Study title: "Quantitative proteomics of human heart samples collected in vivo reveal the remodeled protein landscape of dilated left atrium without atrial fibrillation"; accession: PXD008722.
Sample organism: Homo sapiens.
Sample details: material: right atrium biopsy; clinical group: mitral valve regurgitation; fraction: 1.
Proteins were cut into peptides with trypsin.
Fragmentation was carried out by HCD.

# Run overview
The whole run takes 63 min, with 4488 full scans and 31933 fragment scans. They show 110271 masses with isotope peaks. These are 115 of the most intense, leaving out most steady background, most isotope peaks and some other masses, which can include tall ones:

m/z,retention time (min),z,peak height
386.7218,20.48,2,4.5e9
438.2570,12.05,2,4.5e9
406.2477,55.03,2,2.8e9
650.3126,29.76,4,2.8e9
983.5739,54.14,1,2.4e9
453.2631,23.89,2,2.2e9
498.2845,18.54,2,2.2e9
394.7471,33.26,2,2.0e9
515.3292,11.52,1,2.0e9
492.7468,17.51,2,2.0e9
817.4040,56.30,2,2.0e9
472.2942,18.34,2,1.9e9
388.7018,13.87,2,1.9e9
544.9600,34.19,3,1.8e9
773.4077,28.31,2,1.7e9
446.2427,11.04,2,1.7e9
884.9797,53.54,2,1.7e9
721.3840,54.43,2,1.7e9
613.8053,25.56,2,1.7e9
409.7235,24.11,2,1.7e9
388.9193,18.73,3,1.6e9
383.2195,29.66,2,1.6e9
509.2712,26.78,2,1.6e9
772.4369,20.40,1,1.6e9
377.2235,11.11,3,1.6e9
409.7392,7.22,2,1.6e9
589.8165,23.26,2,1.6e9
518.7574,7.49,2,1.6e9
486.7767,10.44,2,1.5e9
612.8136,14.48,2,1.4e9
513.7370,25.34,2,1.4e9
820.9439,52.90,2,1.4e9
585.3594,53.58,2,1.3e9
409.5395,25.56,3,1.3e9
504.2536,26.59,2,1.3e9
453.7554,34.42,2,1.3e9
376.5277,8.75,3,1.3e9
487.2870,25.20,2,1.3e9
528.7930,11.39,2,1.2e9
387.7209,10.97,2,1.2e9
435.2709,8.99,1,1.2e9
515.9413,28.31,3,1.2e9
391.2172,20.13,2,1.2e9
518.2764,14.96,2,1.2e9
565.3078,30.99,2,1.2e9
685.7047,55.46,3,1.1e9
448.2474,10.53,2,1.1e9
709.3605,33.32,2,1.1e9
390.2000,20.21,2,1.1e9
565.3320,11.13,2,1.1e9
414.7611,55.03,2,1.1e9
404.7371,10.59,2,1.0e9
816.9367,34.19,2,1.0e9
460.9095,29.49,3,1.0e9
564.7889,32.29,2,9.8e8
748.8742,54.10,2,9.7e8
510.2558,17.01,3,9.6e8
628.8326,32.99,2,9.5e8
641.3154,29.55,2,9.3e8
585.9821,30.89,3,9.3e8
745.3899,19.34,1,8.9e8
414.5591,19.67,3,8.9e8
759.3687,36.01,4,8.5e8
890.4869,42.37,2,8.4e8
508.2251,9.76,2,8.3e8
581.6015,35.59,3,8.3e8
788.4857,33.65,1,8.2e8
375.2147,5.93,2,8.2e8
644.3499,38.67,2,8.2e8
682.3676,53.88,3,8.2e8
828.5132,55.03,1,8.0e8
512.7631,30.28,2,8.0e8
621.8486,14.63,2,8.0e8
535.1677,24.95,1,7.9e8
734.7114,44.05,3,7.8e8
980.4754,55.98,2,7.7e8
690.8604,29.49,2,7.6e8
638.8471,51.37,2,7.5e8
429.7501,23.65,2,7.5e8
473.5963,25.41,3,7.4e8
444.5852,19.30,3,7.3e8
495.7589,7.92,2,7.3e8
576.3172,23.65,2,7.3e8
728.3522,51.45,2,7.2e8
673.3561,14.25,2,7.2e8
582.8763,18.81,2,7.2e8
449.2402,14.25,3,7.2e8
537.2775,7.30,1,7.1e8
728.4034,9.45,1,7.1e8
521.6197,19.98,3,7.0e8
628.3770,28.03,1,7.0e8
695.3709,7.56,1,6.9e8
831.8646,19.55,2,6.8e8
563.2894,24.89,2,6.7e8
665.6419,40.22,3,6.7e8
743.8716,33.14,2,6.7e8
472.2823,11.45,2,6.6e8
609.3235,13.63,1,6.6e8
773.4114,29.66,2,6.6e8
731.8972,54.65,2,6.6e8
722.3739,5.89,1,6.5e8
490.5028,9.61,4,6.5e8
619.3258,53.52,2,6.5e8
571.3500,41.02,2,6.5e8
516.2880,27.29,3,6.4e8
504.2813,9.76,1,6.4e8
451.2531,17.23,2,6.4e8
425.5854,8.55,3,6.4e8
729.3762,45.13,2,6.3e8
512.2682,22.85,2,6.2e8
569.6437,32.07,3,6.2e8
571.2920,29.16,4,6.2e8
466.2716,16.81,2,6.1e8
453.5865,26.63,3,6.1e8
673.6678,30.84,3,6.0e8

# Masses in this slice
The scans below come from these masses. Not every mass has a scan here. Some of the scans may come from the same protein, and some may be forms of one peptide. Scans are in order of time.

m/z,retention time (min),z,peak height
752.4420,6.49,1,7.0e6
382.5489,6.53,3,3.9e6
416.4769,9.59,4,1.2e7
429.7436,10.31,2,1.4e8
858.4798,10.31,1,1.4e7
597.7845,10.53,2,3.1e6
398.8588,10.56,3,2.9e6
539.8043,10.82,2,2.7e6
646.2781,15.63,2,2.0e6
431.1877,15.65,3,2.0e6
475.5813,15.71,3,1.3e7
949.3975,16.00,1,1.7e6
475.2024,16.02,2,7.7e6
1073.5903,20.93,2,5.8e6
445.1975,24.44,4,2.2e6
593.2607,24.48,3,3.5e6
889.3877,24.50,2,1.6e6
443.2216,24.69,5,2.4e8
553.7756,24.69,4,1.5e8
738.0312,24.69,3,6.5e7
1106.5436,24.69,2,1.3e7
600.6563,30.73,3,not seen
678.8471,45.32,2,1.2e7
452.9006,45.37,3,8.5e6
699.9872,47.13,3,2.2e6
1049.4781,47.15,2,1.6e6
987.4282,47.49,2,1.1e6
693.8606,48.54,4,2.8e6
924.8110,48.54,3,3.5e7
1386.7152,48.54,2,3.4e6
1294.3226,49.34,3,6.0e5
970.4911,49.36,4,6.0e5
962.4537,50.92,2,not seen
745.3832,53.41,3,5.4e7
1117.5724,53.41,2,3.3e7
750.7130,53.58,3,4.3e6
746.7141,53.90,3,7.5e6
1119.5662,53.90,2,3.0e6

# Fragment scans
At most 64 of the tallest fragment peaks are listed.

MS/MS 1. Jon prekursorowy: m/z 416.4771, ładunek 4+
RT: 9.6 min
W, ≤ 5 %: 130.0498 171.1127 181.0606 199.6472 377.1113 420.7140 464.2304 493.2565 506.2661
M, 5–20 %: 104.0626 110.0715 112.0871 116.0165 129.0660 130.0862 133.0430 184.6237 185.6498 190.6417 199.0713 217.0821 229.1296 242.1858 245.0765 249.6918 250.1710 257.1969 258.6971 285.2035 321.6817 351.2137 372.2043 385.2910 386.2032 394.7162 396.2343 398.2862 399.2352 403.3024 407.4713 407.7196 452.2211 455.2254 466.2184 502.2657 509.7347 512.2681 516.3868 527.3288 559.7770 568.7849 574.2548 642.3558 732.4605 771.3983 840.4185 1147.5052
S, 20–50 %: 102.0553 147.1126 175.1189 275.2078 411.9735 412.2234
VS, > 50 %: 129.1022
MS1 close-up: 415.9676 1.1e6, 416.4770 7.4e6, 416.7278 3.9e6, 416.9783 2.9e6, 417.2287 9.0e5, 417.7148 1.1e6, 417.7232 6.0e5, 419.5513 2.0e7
Top candidate: KLREQVNSM[+15.9949]VDISK (tentative)
Protein: Intermediate conductance calcium-activated potassium channel protein 4 (KCNN4, O15554), if the peptide is right
Peak assignments:
imm. E	102.0553
imm. R-NH3	112.0871
y_1-H2O	129.1022
y_1-NH3	130.0862
y_1	147.1126
b_3-H2O++	190.6417
b_3++	199.6472
b_2	242.1858
b_3	398.2862
int LRE	399.2352
precursor-H2O++++	411.9735
precursor-NH3++++	412.2234
y_8++	455.2254
b_13+++	506.2661
y_13+++	512.2681
b_4	527.3288
y_10-H2O++	559.7770
y_10++	568.7849

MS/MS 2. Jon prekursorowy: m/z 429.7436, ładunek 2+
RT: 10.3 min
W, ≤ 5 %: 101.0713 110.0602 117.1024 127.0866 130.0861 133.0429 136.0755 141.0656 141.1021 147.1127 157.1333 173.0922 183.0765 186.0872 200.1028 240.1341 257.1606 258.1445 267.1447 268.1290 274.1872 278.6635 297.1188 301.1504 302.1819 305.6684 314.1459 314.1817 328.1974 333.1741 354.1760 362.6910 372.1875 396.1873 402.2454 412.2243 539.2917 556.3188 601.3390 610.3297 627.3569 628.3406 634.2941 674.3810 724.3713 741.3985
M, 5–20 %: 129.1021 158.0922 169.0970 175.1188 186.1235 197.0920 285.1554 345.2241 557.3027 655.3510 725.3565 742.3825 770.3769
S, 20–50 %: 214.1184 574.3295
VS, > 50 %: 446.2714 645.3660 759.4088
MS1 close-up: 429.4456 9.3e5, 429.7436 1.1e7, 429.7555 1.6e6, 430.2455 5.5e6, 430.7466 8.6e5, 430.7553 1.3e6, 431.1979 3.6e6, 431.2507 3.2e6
Top candidate: VNAQTAVR (confident)
Protein: Myomesin-2 (MYOM2, P54296)
Peak assignments:
imm. Q	101.0713
y_1-NH3	158.0922
int TA	173.0922
y_1	175.1188
int NA	186.0872
a_2	186.1235
b_2-NH3	197.0920
int AQ	200.1028
b_2	214.1184
a_3	257.1606
b_3-H2O	267.1447
b_3-NH3	268.1290
y_2	274.1872
y_5-H2O++	278.6635
b_3	285.1554
int AQT	301.1504
int NAQ	314.1459
y_6-H2O++	314.1817
y_3-NH3	328.1974
y_3	345.2241
int AQTA	372.1875
b_4-NH3	396.1873
y_4	446.2714
y_5-H2O	556.3188
y_5-NH3	557.3027
y_5	574.3295
y_6-H2O	627.3569
y_6-NH3	628.3406
y_6	645.3660
y_7-H2O	741.3985
y_7-NH3	742.3825
y_7	759.4088

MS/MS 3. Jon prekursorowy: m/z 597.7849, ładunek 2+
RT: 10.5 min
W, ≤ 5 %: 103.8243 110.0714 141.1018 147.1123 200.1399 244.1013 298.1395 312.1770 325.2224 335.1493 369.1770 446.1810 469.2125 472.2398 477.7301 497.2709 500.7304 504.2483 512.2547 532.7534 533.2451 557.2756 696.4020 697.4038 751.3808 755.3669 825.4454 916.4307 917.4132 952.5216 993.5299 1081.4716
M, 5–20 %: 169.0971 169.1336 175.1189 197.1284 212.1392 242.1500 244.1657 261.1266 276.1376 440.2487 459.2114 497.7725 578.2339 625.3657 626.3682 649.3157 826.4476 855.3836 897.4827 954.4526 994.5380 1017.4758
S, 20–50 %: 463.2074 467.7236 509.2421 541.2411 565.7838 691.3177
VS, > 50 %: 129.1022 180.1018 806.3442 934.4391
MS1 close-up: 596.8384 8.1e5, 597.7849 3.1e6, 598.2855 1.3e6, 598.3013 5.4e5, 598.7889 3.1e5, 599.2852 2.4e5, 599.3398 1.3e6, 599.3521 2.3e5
Top candidate: IM[+15.9949]KDLDQC[+57.0215]R (confident)
Protein: Protein S100-A10 (S100A10, P60903)
Peak assignments:
y_1	175.1189
b_2-CH4SO	197.1284
b_2	261.1266
int M[+15.9949]K	276.1376
b_3-CH4SO	325.2224
y_2	335.1493
b_4-CH4SO	440.2487
y_3-NH3	446.1810
y_7-NH3++	459.2114
y_3	463.2074
y_7++	467.7236
int KDLD	472.2398
b_4	504.2483
y_8-CH4SO++	509.2421
y_8++	541.2411
precursor-CH4SO++	565.7838
y_4	578.2339
y_5	691.3177
y_6	806.3442
y_7-H2O	916.4307
y_7-NH3	917.4132
y_7	934.4391
y_8-CH4SO	1017.4758
y_8	1081.4716
Another precursor seems to contribute: AKPAEAPAAAAPK/2 at m/z 596.84, with y_1 147.1123, b_2 200.1399, y_2 244.1657, b_5 497.2709, y_7 625.3657, y_8 696.4020, y_9 825.4454, y_11 993.5299

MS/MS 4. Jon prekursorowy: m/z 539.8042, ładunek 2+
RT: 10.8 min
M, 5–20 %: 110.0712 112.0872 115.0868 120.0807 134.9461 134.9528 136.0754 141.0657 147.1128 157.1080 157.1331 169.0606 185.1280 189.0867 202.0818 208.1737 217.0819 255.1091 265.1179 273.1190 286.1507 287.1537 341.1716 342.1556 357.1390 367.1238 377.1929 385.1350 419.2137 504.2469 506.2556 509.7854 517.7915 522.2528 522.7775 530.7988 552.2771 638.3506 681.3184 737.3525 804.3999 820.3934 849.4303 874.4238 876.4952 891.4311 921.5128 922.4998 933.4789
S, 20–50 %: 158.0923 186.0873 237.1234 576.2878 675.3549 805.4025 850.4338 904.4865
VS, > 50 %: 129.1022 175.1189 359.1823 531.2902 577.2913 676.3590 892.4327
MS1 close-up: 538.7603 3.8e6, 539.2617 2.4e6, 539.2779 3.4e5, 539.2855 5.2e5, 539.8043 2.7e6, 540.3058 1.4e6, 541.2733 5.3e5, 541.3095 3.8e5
Top candidate: KLRETFER (confident)
Protein: WW domain-binding protein 11 (WBP11, Q9Y2W2)
Peak assignments:
imm. R-NH3	112.0872
imm. F	120.0807
y_1-H2O	157.1080
y_1-NH3	158.0923
y_1	175.1189
y_2-H2O	286.1507
y_6++	419.2137
precursor-H2O++	530.7988
precursor-NH3++	531.2902
y_4	552.2771
y_5	681.3184
y_6-NH3	820.3934
a_7	876.4952
b_7	904.4865
y_7-NH3	933.4789

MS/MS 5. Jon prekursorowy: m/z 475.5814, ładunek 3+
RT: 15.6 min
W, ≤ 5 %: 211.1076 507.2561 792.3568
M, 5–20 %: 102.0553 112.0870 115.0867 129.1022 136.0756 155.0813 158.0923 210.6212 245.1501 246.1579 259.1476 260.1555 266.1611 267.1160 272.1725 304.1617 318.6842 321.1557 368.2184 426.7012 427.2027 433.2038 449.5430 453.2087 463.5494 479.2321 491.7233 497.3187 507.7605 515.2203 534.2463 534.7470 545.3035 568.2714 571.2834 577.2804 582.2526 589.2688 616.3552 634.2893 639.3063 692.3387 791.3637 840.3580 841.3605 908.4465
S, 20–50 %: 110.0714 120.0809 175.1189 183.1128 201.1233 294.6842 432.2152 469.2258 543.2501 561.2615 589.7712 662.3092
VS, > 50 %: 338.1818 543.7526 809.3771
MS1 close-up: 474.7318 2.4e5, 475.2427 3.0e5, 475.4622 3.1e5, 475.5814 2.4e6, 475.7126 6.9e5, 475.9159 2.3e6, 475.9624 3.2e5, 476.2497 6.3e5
Top candidate: HKGPPVFTQEER (confident)
Protein: Ethanolamine-phosphate cytidylyltransferase (PCYT2, Q99447)
Peak assignments:
imm. E	102.0553
imm. H	110.0714
imm. R-NH3	112.0870
imm. F	120.0809
y_1-NH3	158.0923
y_1	175.1189
b_4++	210.6212
b_5++	259.1476
b_2	266.1611
y_2	304.1617
y_3	433.2038
y_4-H2O	543.2501
y_4	561.2615
y_10-H2O++	571.2834
b_6	616.3552
y_5	662.3092
y_6-H2O	791.3637
y_6-NH3	792.3568
y_6	809.3771
y_7	908.4465

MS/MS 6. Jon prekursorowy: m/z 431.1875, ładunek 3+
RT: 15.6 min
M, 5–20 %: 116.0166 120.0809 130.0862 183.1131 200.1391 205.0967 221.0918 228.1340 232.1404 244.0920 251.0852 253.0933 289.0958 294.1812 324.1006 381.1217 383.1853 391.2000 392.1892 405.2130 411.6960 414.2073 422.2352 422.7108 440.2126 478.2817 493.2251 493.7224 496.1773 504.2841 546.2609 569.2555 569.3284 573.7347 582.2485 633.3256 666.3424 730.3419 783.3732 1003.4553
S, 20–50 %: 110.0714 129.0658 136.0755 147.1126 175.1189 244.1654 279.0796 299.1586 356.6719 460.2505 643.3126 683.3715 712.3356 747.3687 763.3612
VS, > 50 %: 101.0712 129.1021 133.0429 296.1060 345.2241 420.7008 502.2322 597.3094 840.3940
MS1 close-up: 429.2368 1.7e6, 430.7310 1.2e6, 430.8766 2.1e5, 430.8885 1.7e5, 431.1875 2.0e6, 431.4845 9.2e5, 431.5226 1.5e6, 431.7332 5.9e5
Top candidate: GAC[+57.0215]YGADHDLGR (confident)
Protein: All-trans-retinol 13,14-reductase (RETSAT, Q6NUM9)
Peak assignments:
a_2	101.0712
imm. H	110.0714
b_2	129.0658
imm. C(cam)	133.0429
imm. Y	136.0755
y_1	175.1189
int YG	221.0918
y_2	232.1404
int GAD	244.0920
int DH	253.0933
b_3	289.0958
int C[+57.0215]Y-CO	296.1060
y_5++	299.1586
int C[+57.0215]Y	324.1006
y_3	345.2241
y_6++	356.6719
int C[+57.0215]YG	381.1217
y_7-H2O++	383.1853
y_7++	392.1892
y_8-H2O++	411.6960
y_8++	420.7008
y_4	460.2505
y_9-H2O++	493.2251
y_9-NH3++	493.7224
y_9++	502.2322
y_10-NH3++	573.7347
y_10++	582.2485
y_5	597.3094
y_6	712.3356
y_7	783.3732
y_8	840.3940
y_9	1003.4553

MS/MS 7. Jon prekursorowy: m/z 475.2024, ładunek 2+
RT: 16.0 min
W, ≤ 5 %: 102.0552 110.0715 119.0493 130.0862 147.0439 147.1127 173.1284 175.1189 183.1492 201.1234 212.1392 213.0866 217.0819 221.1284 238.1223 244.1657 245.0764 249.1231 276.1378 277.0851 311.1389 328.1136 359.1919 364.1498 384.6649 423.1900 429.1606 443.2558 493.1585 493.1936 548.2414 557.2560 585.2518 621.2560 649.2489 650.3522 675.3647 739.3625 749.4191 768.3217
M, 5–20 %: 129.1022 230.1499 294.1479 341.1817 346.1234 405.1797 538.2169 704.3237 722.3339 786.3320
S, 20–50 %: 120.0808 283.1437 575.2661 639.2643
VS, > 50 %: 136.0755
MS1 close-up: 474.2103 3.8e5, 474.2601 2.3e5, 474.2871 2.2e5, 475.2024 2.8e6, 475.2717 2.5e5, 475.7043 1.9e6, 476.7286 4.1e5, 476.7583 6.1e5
Top candidate: YFTDEM[+15.9949]K (confident)
Protein: Myomesin-2 (MYOM2, P54296)
Peak assignments:
imm. E	102.0552
imm. F	120.0808
y_1-H2O	129.1022
y_1-NH3	130.0862
imm. Y	136.0755
y_1	147.1127
int TD	217.0819
int FT-CO	221.1284
y_2-CH4SO	230.1499
int DE	245.0764
int FT	249.1231
y_2-H2O	276.1378
int EM[+15.9949]	277.0851
a_2	283.1437
y_2	294.1479
b_2	311.1389
int TDE-H2O	328.1136
int TDE	346.1234
y_3-CH4SO	359.1919
int FTD	364.1498
y_6-H2O++	384.6649
y_3-H2O	405.1797
y_3	423.1900
int TDEM[+15.9949]	493.1585
int FTDE	493.1936
y_4	538.2169
y_5-CH4SO	575.2661
y_5-H2O	621.2560
y_5	639.2643
y_6-CH4SO	722.3339
y_6-H2O	768.3217
y_6	786.3320

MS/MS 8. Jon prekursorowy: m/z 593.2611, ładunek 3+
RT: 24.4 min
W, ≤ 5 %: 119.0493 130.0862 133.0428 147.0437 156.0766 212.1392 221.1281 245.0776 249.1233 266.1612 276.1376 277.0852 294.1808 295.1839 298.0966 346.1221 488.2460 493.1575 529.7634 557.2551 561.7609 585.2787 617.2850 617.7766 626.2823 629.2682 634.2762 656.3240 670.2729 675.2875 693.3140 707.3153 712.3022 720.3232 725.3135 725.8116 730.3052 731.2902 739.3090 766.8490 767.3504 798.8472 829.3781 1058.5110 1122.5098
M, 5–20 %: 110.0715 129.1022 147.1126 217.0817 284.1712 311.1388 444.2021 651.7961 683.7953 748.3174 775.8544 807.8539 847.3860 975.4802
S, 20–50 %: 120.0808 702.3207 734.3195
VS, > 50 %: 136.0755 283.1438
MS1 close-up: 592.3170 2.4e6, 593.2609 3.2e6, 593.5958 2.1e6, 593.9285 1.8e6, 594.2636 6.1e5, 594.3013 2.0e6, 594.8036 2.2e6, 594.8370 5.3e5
Relative to scan 7, this peptide measures about 828.37 Da heavier. The peaks in common include scan 7's b_2 and y_1. Shifted by that mass: that scan's y_2 to 1122.5098 (y_8 here).
Top candidate: YFTDEM[+15.9949]KVNW[+3.9949]C[+57.0215]HK (fairly confident)
Protein: Myomesin-2 (MYOM2, P54296)
Peak assignments:
imm. H	110.0715
imm. F	120.0808
y_1-H2O	129.1022
y_1-NH3	130.0862
imm. C(cam)	133.0428
imm. Y	136.0755
y_1	147.1126
int TD	217.0817
int FT-CO	221.1281
int DE	245.0776
int FT	249.1233
y_2-H2O	266.1612
int M[+15.9949]K	276.1376
int EM[+15.9949]	277.0852
a_2	283.1438
y_2	284.1712
int C[+57.0215]H	298.0966
b_2	311.1388
int TDE	346.1221
y_3	444.2021
y_7++	488.2460
int TDEM[+15.9949]	493.1575
y_8-CH4SO++	529.7634
y_8++	561.7609
y_9++	626.2823
y_4	634.2762
y_10-CH4SO++	651.7961
y_10-NH3++	675.2875
y_10++	683.7953
y_11-CH4SO++	702.3207
y_11-H2O++	725.3135
y_11-NH3++	725.8116
y_5-NH3	731.2902
y_11++	734.3195
y_5	748.3174
y_12-CH4SO++	775.8544
y_12-H2O++	798.8472
y_12++	807.8539
y_6	847.3860
y_7	975.4802
y_8-CH4SO	1058.5110
y_8	1122.5098

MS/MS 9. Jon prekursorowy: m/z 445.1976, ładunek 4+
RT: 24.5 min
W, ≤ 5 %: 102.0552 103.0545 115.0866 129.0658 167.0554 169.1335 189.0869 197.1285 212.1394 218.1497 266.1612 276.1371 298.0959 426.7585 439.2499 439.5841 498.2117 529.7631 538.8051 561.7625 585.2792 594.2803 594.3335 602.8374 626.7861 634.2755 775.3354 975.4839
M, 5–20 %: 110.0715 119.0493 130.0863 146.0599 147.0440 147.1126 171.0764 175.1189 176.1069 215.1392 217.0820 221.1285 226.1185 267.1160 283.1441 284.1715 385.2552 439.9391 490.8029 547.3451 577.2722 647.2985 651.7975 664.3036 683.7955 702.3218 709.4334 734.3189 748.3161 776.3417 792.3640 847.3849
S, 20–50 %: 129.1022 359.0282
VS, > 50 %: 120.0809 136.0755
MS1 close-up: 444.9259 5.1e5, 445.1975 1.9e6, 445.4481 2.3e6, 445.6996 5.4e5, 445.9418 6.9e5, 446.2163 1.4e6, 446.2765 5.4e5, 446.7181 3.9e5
The same neutral mass as scan 8, in a different charge state and at about the same time. The peaks in common include scan 8's y_2, y_4, y_5, y_6, y_7, y_8++, y_10++ and y_11++.
Top candidate: YFTDEM[+15.9949]KVNW[+3.9949]C[+57.0215]HK (leaning)
Protein: Myomesin-2 (MYOM2, P54296), if the peptide is right
Peak assignments:
imm. E	102.0552
imm. H	110.0715
imm. F	120.0809
y_1-H2O	129.1022
y_1-NH3	130.0863
imm. Y	136.0755
y_1	147.1126
int TD-CO	189.0869
int TD	217.0820
y_2-H2O	266.1612
int M[+15.9949]K	276.1371
a_2	283.1441
y_2	284.1715
int C[+57.0215]H	298.0959
y_8-CH4SO++	529.7631
y_8++	561.7625
y_4	634.2755
y_10-CH4SO++	651.7975
y_10++	683.7955
y_11-CH4SO++	702.3218
y_11++	734.3189
y_5	748.3161
y_6	847.3849
y_7	975.4839

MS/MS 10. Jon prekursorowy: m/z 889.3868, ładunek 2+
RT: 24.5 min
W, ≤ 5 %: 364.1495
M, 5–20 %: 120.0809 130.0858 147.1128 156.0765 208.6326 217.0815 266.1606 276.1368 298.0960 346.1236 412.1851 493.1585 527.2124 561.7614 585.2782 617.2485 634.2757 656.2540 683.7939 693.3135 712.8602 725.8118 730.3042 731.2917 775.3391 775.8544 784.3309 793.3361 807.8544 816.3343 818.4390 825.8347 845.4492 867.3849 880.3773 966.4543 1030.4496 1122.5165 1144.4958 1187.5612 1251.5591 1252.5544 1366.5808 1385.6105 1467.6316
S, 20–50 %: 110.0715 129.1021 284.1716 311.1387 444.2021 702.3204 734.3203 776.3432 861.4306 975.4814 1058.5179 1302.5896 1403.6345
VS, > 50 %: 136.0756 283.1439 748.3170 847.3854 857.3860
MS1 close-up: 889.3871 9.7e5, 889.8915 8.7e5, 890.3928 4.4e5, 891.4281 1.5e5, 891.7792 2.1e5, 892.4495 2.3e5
The same neutral mass as scan 8, in a different charge state and at about the same time. Recurring here: that scan's y_5, y_6, y_7, y_8, y_8++, y_10++, y_11++ and y_12++.
Top candidate: YFTDEM[+15.9949]KVNW[+3.9949]C[+57.0215]HK (fairly confident)
Protein: Myomesin-2 (MYOM2, P54296)
Peak assignments:
imm. H	110.0715
imm. F	120.0809
y_1-H2O	129.1021
y_1-NH3	130.0858
imm. Y	136.0756
y_1	147.1128
int TD	217.0815
y_2-H2O	266.1606
int M[+15.9949]K	276.1368
a_2	283.1439
y_2	284.1716
int C[+57.0215]H	298.0960
b_2	311.1387
int TDE	346.1236
int FTD	364.1495
b_3	412.1851
y_3	444.2021
int TDEM[+15.9949]	493.1585
b_4	527.2124
y_8++	561.7614
y_4-NH3	617.2485
y_4	634.2757
b_5	656.2540
y_10++	683.7939
y_11-CH4SO++	702.3204
y_11-NH3++	725.8118
y_5-NH3	731.2917
y_11++	734.3203
y_5	748.3170
y_12-CH4SO++	775.8544
y_12++	807.8544
b_12++	816.3343
y_6	847.3854
precursor-CH4SO++	857.3860
b_7-CH4SO	867.3849
precursor-H2O++	880.3773
b_8-CH4SO	966.4543
y_7	975.4814
b_8	1030.4496
y_8-CH4SO	1058.5179
y_8	1122.5165
b_9	1144.4958
y_9-CH4SO	1187.5612
y_9	1251.5591
y_9 iso1	1252.5544
y_10-CH4SO	1302.5896
y_10	1366.5808
y_11-CH4SO	1403.6345
y_11	1467.6316

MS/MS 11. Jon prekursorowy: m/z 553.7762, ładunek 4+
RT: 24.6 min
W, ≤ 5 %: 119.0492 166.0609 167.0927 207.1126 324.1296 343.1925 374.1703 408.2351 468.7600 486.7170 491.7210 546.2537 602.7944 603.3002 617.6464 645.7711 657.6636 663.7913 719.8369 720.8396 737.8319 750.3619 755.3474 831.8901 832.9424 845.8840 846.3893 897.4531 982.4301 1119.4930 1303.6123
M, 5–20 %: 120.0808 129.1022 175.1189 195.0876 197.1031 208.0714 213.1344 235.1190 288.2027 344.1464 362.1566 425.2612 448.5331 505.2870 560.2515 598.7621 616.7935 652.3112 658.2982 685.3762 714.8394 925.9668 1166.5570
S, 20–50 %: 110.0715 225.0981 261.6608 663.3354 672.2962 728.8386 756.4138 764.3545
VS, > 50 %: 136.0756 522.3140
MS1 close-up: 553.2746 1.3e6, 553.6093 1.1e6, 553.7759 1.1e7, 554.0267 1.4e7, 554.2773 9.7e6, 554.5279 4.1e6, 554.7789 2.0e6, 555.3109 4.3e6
Top candidate: SHHGEHERPEFIAYPHLR (confident)
Protein: Cytochrome c oxidase subunit 6A1, mitochondrial (COX6A1, P12074)
Peak assignments:
imm. H	110.0715
imm. F	120.0808
imm. Y	136.0756
int HG-CO	167.0927
y_1	175.1189
int HG	195.0876
a_2	197.1031
y_3++	213.1344
b_2	225.0981
int PH	235.1190
y_4++	261.6608
y_2	288.2027
int HGE	324.1296
y_5++	343.1925
b_3-H2O	344.1464
b_3	362.1566
int PEF	374.1703
y_3-NH3	408.2351
y_3	425.2612
b_11+++	448.5331
y_4-NH3	505.2870
y_4	522.3140
b_10++	598.7621
y_15+++	617.6464
y_16+++	663.3354
b_11++	672.2962
y_5	685.3762
b_12-H2O++	719.8369
b_12++	728.8386
b_13-H2O++	755.3474
y_6	756.4138
b_13++	764.3545
y_13++	832.9424
b_14++	845.8840
b_14++ iso1	846.3893
y_14++	897.4531
y_15++	925.9668

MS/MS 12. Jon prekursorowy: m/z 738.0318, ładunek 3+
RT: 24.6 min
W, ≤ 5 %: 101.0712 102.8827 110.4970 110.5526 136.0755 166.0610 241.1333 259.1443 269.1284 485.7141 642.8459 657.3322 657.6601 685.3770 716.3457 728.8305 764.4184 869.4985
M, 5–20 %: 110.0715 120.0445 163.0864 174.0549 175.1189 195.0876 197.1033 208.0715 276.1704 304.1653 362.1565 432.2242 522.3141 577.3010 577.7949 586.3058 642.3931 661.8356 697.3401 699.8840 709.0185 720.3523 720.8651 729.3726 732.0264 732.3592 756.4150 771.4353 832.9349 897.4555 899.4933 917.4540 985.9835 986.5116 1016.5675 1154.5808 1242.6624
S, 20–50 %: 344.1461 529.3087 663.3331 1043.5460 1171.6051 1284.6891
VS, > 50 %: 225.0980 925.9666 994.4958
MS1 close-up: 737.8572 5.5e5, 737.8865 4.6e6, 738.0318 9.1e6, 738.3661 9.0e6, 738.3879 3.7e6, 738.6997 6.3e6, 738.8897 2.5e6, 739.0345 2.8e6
Same neutral mass as scan 11, at another charge and at about the same time. Recurring here: that scan's y_1, y_4, y_5, y_6, y_13++, y_14++, y_15++ and y_16+++.
Top candidate: SHHGEHERPEFIAYPHLR (confident)
Protein: Cytochrome c oxidase subunit 6A1, mitochondrial (COX6A1, P12074)
Peak assignments:
imm. H	110.0715
imm. Y	136.0755
y_1	175.1189
int HG	195.0876
a_2	197.1033
b_2	225.0980
b_3-H2O	344.1461
b_3	362.1565
b_8++	485.7141
y_4	522.3141
y_16+++	663.3331
y_5	685.3770
y_11++	699.8840
y_17+++	709.0185
precursor-H2O+++	732.0264
precursor-NH3+++	732.3592
y_6	756.4150
y_13++	832.9349
y_7	869.4985
y_14++	897.4555
y_15-NH3++	917.4540
y_15++	925.9666
y_16-NH3++	985.9835
y_16++	994.4958
y_8	1016.5675
y_10	1242.6624

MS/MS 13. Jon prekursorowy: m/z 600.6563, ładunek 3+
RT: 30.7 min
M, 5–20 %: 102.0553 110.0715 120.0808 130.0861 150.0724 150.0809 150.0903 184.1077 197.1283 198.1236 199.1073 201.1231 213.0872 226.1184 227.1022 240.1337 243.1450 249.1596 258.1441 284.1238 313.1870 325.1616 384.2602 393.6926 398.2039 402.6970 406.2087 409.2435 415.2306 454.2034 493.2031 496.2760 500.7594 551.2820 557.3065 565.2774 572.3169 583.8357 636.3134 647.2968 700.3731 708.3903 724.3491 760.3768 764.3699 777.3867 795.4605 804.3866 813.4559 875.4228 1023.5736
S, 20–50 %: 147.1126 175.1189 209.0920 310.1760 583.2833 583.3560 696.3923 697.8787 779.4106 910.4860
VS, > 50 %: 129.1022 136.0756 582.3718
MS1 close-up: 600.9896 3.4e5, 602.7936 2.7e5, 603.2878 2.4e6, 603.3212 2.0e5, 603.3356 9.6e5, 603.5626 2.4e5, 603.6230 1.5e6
Top candidate: NKYGGEKIDVTVSVYK (confident)
Protein: Myomesin-2 (MYOM2, P54296)
Peak assignments:
imm. E	102.0553
y_1-H2O	129.1022
y_1-NH3	130.0861
imm. Y	136.0756
y_1	147.1126
b_2-NH3	226.1184
b_2	243.1450
y_2	310.1760
b_3	406.2087
y_3	409.2435
y_4	496.2760
y_6	696.3923
y_13++	697.8787
b_7	777.3867
y_14++	779.4106
y_7	795.4605
y_8	910.4860
y_9	1023.5736

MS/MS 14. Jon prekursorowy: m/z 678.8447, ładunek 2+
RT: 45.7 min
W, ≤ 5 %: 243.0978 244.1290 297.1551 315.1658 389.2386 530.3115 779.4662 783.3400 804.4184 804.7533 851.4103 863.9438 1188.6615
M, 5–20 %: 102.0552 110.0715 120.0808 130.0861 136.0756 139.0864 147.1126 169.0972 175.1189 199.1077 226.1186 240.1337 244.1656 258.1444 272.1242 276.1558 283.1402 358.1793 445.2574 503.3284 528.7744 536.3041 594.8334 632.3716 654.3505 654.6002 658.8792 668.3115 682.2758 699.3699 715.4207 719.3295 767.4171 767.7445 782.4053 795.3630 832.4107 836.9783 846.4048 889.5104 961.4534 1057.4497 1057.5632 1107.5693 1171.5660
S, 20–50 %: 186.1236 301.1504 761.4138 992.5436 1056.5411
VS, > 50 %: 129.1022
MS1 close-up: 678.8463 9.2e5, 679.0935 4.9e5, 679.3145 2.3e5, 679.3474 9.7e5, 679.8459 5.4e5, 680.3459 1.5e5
Top candidate: GKDPLM[+15.9949]YFIEK (confident)
Protein: Myomesin-2 (MYOM2, P54296)
Peak assignments:
imm. E	102.0552
imm. F	120.0808
y_1-H2O	129.1022
y_1-NH3	130.0861
imm. Y	136.0756
y_1	147.1126
b_2-NH3	169.0972
b_2	186.1236
y_2-H2O	258.1444
y_2	276.1558
b_3-H2O	283.1402
b_3	301.1504
int PLM[+15.9949]	358.1793
y_3	389.2386
y_8++	528.7744
y_4	536.3041
int PLM[+15.9949]YF	668.3115
y_5	699.3699
y_6-CH4SO	782.4053
y_6	846.4048
y_8-CH4SO	992.5436
y_8	1056.5411
y_9-CH4SO	1107.5693
y_9	1171.5660

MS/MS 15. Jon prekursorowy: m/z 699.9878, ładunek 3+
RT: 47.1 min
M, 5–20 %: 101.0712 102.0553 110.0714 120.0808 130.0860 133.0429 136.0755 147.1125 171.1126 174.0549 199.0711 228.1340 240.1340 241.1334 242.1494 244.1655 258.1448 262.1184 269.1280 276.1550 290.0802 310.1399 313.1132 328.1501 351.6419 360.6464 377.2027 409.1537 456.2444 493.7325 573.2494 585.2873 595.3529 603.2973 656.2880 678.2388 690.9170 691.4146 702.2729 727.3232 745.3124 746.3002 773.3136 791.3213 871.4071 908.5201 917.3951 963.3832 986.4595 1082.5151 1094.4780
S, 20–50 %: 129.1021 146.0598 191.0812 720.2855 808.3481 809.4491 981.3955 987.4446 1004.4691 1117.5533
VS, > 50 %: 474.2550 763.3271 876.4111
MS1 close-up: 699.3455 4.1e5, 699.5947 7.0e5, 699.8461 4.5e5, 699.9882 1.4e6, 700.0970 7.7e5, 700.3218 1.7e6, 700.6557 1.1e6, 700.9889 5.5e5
Top candidate: IGGSEEM[+15.9949]AW[+3.9949]LQIC[+57.0215]EPTEK (fairly confident)
Protein: Myomesin-2 (MYOM2, P54296)
Peak assignments:
imm. Q	101.0712
imm. E	102.0553
y_1-H2O	129.1021
y_1-NH3	130.0860
imm. C(cam)	133.0429
y_1	147.1125
b_2	171.1126
b_3	228.1340
int LQ	242.1494
y_2-H2O	258.1448
int AW[+3.9949]	262.1184
y_2	276.1550
int C[+57.0215]E	290.0802
int EPT-H2O	310.1399
int EPT	328.1501
y_3	377.2027
int M[+15.9949]AW[+3.9949]	409.1537
y_4-H2O	456.2444
y_4	474.2550
y_8-H2O++	493.7325
b_6	573.2494
y_5-H2O	585.2873
y_5	603.2973
b_7-CH4SO	656.2880
b_7-H2O	702.2729
b_7	720.2855
b_8-CH4SO	727.3232
y_6-H2O	745.3124
y_6-NH3	746.3002
y_6	763.3271
b_8-H2O	773.3136
b_8	791.3213
y_7	876.4111
b_9-CH4SO	917.3951
b_9-H2O	963.3832
b_9	981.3955
y_8-H2O	986.4595
y_8-NH3	987.4446
y_8	1004.4691
b_10	1094.4780
y_9	1117.5533

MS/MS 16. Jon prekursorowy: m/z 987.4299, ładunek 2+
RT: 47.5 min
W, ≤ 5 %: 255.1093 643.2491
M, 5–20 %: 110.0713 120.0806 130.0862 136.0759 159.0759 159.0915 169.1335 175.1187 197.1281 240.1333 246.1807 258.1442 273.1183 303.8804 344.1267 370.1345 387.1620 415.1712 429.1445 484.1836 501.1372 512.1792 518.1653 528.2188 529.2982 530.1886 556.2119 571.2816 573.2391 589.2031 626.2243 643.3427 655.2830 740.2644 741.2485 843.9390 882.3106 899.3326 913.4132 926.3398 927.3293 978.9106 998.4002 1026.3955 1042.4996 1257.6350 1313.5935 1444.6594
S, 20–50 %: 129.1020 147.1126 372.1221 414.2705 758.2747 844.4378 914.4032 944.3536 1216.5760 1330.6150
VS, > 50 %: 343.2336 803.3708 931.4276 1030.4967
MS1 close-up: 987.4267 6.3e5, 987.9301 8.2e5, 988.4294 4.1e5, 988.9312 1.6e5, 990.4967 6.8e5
Top candidate: C[+39.9949]EVGTNNWVQC[+57.0215]NDAPVK (leaning)
Protein: Myomesin-2 (MYOM2, P54296), if the peptide is right
Peak assignments:
y_1-H2O	129.1020
y_1-NH3	130.0862
y_1	147.1126
int GT	159.0759
imm. W	159.0915
int PV-CO	169.1335
int PV	197.1281
int VGT-H2O	240.1333
y_2	246.1807
int GTN-H2O	255.1093
int VGT	258.1442
int GTN	273.1183
y_3	343.2336
a_3	344.1267
b_3	372.1221
int GTNN	387.1620
y_4	414.2705
int NNW	415.1712
b_4	429.1445
b_5-H2O	512.1792
int QC[+57.0215]ND	518.1653
y_5	529.2982
b_5	530.1886
b_6-H2O	626.2243
y_6	643.3427
b_7-H2O	740.2644
b_7-NH3	741.2485
b_7	758.2747
y_7	803.3708
y_8-H2O	913.4132
y_8-NH3	914.4032
b_8-H2O	926.3398
b_8-NH3	927.3293
y_8	931.4276
b_8	944.3536
precursor-NH3++	978.9106
b_9-NH3	1026.3955
y_9	1030.4967
y_10	1216.5760
y_11-NH3	1313.5935
y_11	1330.6150
y_12	1444.6594

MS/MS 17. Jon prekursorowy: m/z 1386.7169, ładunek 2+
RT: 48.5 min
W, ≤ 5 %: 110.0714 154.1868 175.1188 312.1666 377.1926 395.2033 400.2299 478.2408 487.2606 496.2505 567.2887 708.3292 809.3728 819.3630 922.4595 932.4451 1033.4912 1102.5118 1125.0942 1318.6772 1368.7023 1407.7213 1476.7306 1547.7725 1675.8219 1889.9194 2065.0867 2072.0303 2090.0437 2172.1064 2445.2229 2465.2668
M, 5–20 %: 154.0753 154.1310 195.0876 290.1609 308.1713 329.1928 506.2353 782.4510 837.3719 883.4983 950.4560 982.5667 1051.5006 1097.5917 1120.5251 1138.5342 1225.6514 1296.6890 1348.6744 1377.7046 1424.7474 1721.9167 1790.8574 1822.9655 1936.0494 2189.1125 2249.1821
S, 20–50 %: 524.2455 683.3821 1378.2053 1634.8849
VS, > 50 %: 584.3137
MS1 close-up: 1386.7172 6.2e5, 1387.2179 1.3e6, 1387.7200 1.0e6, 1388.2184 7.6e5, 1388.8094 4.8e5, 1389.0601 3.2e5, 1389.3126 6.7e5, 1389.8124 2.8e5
Top candidate: HGLSEPSEITSPIQAQDVTVVPSAPGR (confident)
Protein: Myomesin-2 (MYOM2, P54296)
Peak assignments:
imm. H	110.0714
y_1	175.1188
b_2	195.0876
b_3-H2O	290.1609
b_3	308.1713
y_3-NH3	312.1666
y_3	329.1928
b_4-H2O	377.1926
b_4	395.2033
y_4	400.2299
y_5	487.2606
a_5	496.2505
b_5-H2O	506.2353
b_5	524.2455
y_6-NH3	567.2887
y_6	584.3137
y_7	683.3821
b_7	708.3292
y_8	782.4510
a_8	809.3728
b_8-H2O	819.3630
b_8	837.3719
y_9	883.4983
a_9	922.4595
b_9-H2O	932.4451
b_9	950.4560
y_10	982.5667
b_10-H2O	1033.4912
b_10	1051.5006
y_11	1097.5917
b_11-H2O	1120.5251
y_22++	1125.0942
b_11	1138.5342
y_12	1225.6514
y_13	1296.6890
b_13	1348.6744
precursor-H2O++	1377.7046
precursor-NH3++	1378.2053
y_14-NH3	1407.7213
y_14	1424.7474
b_14	1476.7306
b_15	1547.7725
y_16	1634.8849
b_16	1675.8219
y_17	1721.9167
b_17	1790.8574
y_18	1822.9655
b_18	1889.9194
y_19	1936.0494
y_20	2065.0867
b_20-H2O	2072.0303
b_20	2090.0437
b_21	2189.1125
y_22	2249.1821
y_24	2465.2668

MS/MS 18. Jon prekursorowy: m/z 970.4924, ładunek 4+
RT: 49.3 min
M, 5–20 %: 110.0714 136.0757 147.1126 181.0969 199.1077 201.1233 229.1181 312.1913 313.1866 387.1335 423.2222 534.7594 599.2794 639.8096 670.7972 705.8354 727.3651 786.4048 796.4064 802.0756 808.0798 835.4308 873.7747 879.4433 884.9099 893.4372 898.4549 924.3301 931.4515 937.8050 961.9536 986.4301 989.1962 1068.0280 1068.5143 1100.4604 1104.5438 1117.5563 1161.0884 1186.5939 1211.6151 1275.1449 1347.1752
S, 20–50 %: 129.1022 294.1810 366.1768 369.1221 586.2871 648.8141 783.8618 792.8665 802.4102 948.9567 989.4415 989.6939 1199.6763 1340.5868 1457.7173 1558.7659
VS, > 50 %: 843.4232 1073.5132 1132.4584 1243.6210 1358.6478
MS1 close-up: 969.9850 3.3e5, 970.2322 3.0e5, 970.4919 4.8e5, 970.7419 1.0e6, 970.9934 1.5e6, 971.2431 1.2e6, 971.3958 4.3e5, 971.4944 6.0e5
Top candidate: EVHHKNWHEVNSSPSKPTILTVDGLTEGSLYEFK (confident)
Protein: Myomesin-2 (MYOM2, P54296)
Peak assignments:
imm. H	110.0714
y_1-H2O	129.1022
imm. Y	136.0757
y_1	147.1126
int PT-H2O	181.0969
int PT	199.1077
a_2	201.1233
b_2	229.1181
y_2	294.1810
int PTI	312.1913
int PSK	313.1866
b_3	366.1768
y_3	423.2222
b_8++	534.7594
y_4	586.2871
b_9++	599.2794
b_10-H2O++	639.8096
b_10++	648.8141
b_11++	705.8354
b_6-H2O	727.3651
b_13-H2O++	783.8618
y_6	786.4048
b_13++	792.8665
b_21+++	808.0798
y_7	843.4232
b_23+++	879.4433
b_15++	884.9099
b_24+++	898.4549
b_7	931.4515
y_26+++	937.8050
b_16++	948.9567
b_8	1068.5143
y_9	1073.5132
b_19++	1104.5438
b_20++	1161.0884
y_10	1186.5939
b_21++	1211.6151
y_11	1243.6210
b_24++	1347.1752
y_12	1358.6478
y_13	1457.7173
y_14	1558.7659

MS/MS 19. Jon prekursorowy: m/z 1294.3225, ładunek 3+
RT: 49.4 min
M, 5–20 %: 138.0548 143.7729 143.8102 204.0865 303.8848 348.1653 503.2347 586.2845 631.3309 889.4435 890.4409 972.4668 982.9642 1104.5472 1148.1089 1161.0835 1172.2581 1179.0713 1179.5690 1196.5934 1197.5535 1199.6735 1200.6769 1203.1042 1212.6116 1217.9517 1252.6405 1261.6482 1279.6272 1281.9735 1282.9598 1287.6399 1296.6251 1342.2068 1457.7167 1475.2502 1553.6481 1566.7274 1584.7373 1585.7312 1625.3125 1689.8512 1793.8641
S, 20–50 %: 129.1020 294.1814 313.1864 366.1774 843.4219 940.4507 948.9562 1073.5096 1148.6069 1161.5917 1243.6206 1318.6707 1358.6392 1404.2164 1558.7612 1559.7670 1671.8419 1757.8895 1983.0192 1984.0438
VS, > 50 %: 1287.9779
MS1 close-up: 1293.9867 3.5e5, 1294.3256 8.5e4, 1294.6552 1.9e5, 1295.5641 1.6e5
Top candidate: EVHHKNWHEVNSSPSKPTILTVDGLTEGSLYEFK via the M+2 peak (confident)
Protein: Myomesin-2 (MYOM2, P54296)
Peak assignments:
y_1-H2O	129.1020
y_2	294.1814
int PSK	313.1864
b_3-H2O	348.1653
b_3	366.1774
b_4	503.2347
y_4	586.2845
b_5	631.3309
y_7	843.4219
b_16-NH3++	940.4507
b_16++	948.9562
y_8	972.4668
y_9	1073.5096
b_19++	1104.5472
y_21++	1148.1089
y_21++ iso1	1148.6069
b_20++	1161.0835
b_20++ iso1	1161.5917
b_9	1197.5535
b_21-NH3++	1203.1042
y_11	1243.6206
b_22-NH3++	1252.6405
precursor-H2O+++	1287.6399
precursor-NH3+++	1287.9779
b_10	1296.6251
b_23++	1318.6707
y_12	1358.6392
y_13	1457.7167
y_14	1558.7612
y_14 iso1	1559.7670
b_13-H2O	1566.7274
b_13	1584.7373
b_13 iso1	1585.7312
y_15	1671.8419
y_18	1983.0192

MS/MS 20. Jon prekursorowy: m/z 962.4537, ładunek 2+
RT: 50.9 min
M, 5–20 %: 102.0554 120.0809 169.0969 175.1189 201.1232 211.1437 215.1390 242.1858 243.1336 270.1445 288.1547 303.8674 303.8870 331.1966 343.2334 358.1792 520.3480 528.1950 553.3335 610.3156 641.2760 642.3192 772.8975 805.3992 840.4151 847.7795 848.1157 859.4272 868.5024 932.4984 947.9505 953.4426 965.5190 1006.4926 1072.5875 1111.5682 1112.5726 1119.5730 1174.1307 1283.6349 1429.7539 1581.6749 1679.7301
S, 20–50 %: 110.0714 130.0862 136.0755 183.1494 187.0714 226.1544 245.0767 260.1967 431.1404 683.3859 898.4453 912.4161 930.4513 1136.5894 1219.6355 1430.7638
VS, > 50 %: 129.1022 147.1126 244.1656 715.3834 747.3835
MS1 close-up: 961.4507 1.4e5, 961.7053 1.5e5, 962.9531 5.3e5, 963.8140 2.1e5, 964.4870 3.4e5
Top candidate: ADEDPIM[+15.9949]GFHQM[+15.9949]FLLK (confident)
Protein: Nuclear transport factor 2 (NUTF2, P61970)
Peak assignments:
imm. E	102.0554
imm. H	110.0714
imm. F	120.0809
y_1-H2O	129.1022
y_1-NH3	130.0862
y_1	147.1126
b_2	187.0714
y_2-H2O	242.1858
y_2	260.1967
int PIM[+15.9949]	358.1792
b_4	431.1404
y_4	520.3480
b_5	528.1950
y_10-CH4SO++	610.3156
b_6	641.2760
y_10++	642.3192
y_12-CH4SO++	715.3834
y_12++	747.3835
y_7-CH4SO	868.5024
precursor-CH4SO++	930.4513
y_7	932.4984
precursor-H2O++	953.4426
y_9-CH4SO	1072.5875
y_9-NH3	1119.5730
y_9	1136.5894
y_10-CH4SO	1219.6355
y_10	1283.6349

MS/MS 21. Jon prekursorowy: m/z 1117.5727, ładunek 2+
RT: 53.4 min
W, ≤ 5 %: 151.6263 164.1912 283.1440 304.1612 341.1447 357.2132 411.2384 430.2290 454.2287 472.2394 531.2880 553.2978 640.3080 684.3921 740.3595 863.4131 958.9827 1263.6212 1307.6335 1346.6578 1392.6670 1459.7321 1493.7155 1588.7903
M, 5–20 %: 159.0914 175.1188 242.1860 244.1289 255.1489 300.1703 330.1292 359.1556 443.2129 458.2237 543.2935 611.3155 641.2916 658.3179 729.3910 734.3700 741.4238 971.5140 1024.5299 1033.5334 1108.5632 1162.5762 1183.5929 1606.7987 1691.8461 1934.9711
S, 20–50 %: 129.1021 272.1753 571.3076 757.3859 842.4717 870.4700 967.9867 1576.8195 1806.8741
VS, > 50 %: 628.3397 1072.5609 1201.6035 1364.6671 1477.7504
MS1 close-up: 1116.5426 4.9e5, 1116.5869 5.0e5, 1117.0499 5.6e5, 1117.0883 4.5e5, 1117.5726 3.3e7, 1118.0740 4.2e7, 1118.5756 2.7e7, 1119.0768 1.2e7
Top candidate: WLKDDVLYETETLPNLER (confident)
Protein: Myomesin-2 (MYOM2, P54296)
Peak assignments:
imm. W	159.0914
y_1	175.1188
int LK	242.1860
int KD	244.1289
a_2	272.1753
b_2	300.1703
y_2	304.1612
int DDV	330.1292
int LKD	357.2132
int KDD	359.1556
b_3-NH3	411.2384
int DDVL	443.2129
int PNLE	454.2287
int KDDV	458.2237
int LKDD	472.2394
y_4	531.2880
b_4	543.2935
y_5-NH3	611.3155
y_5	628.3397
b_5-H2O	640.3080
b_5-NH3	641.2916
b_5	658.3179
a_6	729.3910
b_6-NH3	740.3595
y_6	741.4238
b_6	757.3859
y_7	842.4717
b_7	870.4700
y_16-H2O++	958.9827
y_16++	967.9867
y_8	971.5140
y_17++	1024.5299
b_8	1033.5334
y_9	1072.5609
precursor-H2O++	1108.5632
b_9	1162.5762
y_10-H2O	1183.5929
y_10	1201.6035
b_10	1263.6212
y_11-H2O	1346.6578
y_11	1364.6671
b_11	1392.6670
y_12-H2O	1459.7321
y_12	1477.7504
b_12	1493.7155
y_13	1576.8195
b_13-H2O	1588.7903
b_13	1606.7987
y_14	1691.8461
y_15	1806.8741
y_16	1934.9711

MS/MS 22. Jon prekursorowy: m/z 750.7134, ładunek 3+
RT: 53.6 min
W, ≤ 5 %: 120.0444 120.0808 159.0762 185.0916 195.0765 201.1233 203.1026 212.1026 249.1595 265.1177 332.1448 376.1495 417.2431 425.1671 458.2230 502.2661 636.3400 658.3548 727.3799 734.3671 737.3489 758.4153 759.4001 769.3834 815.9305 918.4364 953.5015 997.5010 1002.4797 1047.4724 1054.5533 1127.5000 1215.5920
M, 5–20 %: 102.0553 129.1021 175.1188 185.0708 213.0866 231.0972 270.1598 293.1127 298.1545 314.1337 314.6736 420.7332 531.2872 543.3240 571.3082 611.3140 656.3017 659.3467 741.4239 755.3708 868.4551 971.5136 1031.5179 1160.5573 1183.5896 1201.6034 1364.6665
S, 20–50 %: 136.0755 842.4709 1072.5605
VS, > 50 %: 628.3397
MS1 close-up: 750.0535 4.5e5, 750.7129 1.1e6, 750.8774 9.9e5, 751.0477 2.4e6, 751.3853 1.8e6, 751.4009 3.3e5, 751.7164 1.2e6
Compared with scan 21, the neutral mass is about 15.99 Da heavier. The peaks in common include scan 21's y_4, y_5, y_6, y_7, y_8, y_9, y_10 and y_11.
Top candidate: W[+15.9949]LKDDVLYETETLPNLER (tentative)
Protein: Myomesin-2 (MYOM2, P54296), if the peptide is right
Peak assignments:
imm. E	102.0553
imm. Y	136.0755
y_1	175.1188
int ET-CO	203.1026
int PN	212.1026
int ET-H2O	213.0866
int ET	231.0972
int YE-CO	265.1177
int YE	293.1127
b_2-H2O	298.1545
int TET-H2O	314.1337
y_5++	314.6736
int TET	332.1448
y_3	417.2431
int KDDV	458.2230
y_4	531.2872
y_5-NH3	611.3140
y_5	628.3397
b_5-H2O	656.3017
y_6	741.4239
y_7	842.4709
b_7-H2O	868.4551
y_8-H2O	953.5015
y_8	971.5136
b_8-H2O	1031.5179
y_9-H2O	1054.5533
y_9	1072.5605
b_9-H2O	1160.5573
y_10-H2O	1183.5896
y_10	1201.6034
y_11	1364.6665

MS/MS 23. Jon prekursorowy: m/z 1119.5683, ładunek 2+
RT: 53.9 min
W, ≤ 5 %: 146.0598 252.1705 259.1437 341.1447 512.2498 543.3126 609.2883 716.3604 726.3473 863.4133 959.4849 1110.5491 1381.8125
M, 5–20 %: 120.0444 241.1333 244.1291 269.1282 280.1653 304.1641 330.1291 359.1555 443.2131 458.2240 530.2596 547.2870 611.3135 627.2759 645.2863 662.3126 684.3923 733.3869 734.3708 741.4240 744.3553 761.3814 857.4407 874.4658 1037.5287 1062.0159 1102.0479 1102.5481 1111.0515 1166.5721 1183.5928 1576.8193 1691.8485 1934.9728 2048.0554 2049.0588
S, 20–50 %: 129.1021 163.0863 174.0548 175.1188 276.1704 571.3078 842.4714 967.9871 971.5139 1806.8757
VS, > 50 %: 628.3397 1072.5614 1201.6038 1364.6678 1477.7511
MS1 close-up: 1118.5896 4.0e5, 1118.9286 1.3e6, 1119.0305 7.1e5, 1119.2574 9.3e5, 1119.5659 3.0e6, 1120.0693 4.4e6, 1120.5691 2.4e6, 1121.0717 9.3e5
Against scan 21, the neutral mass is about 3.99 Da heavier. Recurring here: that scan's y_8, y_9, y_10, y_11, y_12, y_13, y_14 and y_15. Moved by the same mass: scan 21's b_2 to 304.1641, b_4 to 547.2870, b_5 to 662.3126, b_6 to 761.3814, b_7 to 874.4658.
Top candidate: W[+3.9949]LKDDVLYETETLPNLER (fairly confident)
Protein: Myomesin-2 (MYOM2, P54296)
Peak assignments:
a_1	163.0863
y_1	175.1188
int KD	244.1291
a_2	276.1704
b_2	304.1641
int DDV	330.1291
int KDD	359.1555
int DDVL	443.2131
int KDDV	458.2240
b_4-NH3	530.2596
b_4	547.2870
y_5-NH3	611.3135
y_5	628.3397
b_5-NH3	645.2863
b_5	662.3126
a_6	733.3869
y_6	741.4240
b_6-NH3	744.3553
b_6	761.3814
y_7	842.4714
b_7-NH3	857.4407
b_7	874.4658
b_16-NH3++	959.4849
b_16++	967.9871
y_8	971.5139
b_8	1037.5287
y_9	1072.5614
precursor-NH3++	1111.0515
b_9	1166.5721
y_10-H2O	1183.5928
y_10	1201.6038
y_11	1364.6678
y_12	1477.7511
y_13	1576.8193
y_14	1691.8485
y_15	1806.8757
b_16	1934.9728
y_17	2048.0554
y_17 iso1	2049.0588

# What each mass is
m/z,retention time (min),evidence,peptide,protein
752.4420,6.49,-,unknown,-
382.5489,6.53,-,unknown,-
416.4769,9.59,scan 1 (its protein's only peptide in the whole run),KLREQVNSM[+15.9949]VDISK (only a guess),"KCNN4, if the peptide is right (rests on one peptide)"
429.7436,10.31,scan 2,VNAQTAVR,MYOM2
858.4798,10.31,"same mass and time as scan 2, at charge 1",VNAQTAVR,MYOM2
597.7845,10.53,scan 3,IM[+15.9949]KDLDQC[+57.0215]R,S100A10
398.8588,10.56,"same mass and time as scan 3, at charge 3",IM[+15.9949]KDLDQC[+57.0215]R,S100A10
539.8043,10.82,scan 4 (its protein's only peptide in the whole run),KLRETFER,WBP11 (rests on one peptide)
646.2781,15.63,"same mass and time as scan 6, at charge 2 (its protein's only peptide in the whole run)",GAC[+57.0215]YGADHDLGR,RETSAT (rests on one peptide)
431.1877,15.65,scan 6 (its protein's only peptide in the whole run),GAC[+57.0215]YGADHDLGR,RETSAT (rests on one peptide)
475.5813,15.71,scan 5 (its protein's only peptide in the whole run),HKGPPVFTQEER,PCYT2 (rests on one peptide)
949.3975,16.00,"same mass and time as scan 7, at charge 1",YFTDEM[+15.9949]K,MYOM2
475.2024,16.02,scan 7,YFTDEM[+15.9949]K,MYOM2
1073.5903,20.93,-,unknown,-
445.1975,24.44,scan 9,YFTDEM[+15.9949]KVNW[+3.9949]C[+57.0215]HK (uncertain),"MYOM2, if the peptide is right"
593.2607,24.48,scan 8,YFTDEM[+15.9949]KVNW[+3.9949]C[+57.0215]HK,MYOM2
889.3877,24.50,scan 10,YFTDEM[+15.9949]KVNW[+3.9949]C[+57.0215]HK,MYOM2
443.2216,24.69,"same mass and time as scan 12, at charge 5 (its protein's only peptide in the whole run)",SHHGEHERPEFIAYPHLR,COX6A1 (rests on one peptide)
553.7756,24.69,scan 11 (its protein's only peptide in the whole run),SHHGEHERPEFIAYPHLR,COX6A1 (rests on one peptide)
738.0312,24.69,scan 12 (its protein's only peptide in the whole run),SHHGEHERPEFIAYPHLR,COX6A1 (rests on one peptide)
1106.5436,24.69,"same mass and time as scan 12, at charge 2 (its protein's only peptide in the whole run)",SHHGEHERPEFIAYPHLR,COX6A1 (rests on one peptide)
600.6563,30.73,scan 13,NKYGGEKIDVTVSVYK,MYOM2
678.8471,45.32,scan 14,GKDPLM[+15.9949]YFIEK,MYOM2
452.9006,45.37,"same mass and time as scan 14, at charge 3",GKDPLM[+15.9949]YFIEK,MYOM2
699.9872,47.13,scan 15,IGGSEEM[+15.9949]AW[+3.9949]LQIC[+57.0215]EPTEK,MYOM2
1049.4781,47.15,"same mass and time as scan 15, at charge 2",IGGSEEM[+15.9949]AW[+3.9949]LQIC[+57.0215]EPTEK,MYOM2
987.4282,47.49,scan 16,C[+39.9949]EVGTNNWVQC[+57.0215]NDAPVK (uncertain),"MYOM2, if the peptide is right"
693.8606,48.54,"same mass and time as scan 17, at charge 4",HGLSEPSEITSPIQAQDVTVVPSAPGR,MYOM2
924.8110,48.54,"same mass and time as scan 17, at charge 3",HGLSEPSEITSPIQAQDVTVVPSAPGR,MYOM2
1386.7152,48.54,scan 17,HGLSEPSEITSPIQAQDVTVVPSAPGR,MYOM2
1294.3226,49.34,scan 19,EVHHKNWHEVNSSPSKPTILTVDGLTEGSLYEFK via the M+2 peak,MYOM2
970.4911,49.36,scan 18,EVHHKNWHEVNSSPSKPTILTVDGLTEGSLYEFK,MYOM2
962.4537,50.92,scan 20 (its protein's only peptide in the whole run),ADEDPIM[+15.9949]GFHQM[+15.9949]FLLK,NUTF2 (rests on one peptide)
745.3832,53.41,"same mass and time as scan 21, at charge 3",WLKDDVLYETETLPNLER,MYOM2
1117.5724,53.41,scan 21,WLKDDVLYETETLPNLER,MYOM2
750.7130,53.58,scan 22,W[+15.9949]LKDDVLYETETLPNLER (uncertain),"MYOM2, if the peptide is right"
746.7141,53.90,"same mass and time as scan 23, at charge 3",W[+3.9949]LKDDVLYETETLPNLER,MYOM2
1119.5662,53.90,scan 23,W[+3.9949]LKDDVLYETETLPNLER,MYOM2

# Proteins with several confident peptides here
- Scans 2, 7, 8, 10, 13, 14, 15, 17, 18, 19, 21 and 23: 9 peptides of Myomesin-2 (MYOM2, P54296). These scans cover residues 538-548, 559-566, 591-617, 751-784, 1163-1180, 1255-1267, 1279-1296 and 1422-1437 of its 1465 residues. Scans 9, 16 and 22 may belong here too.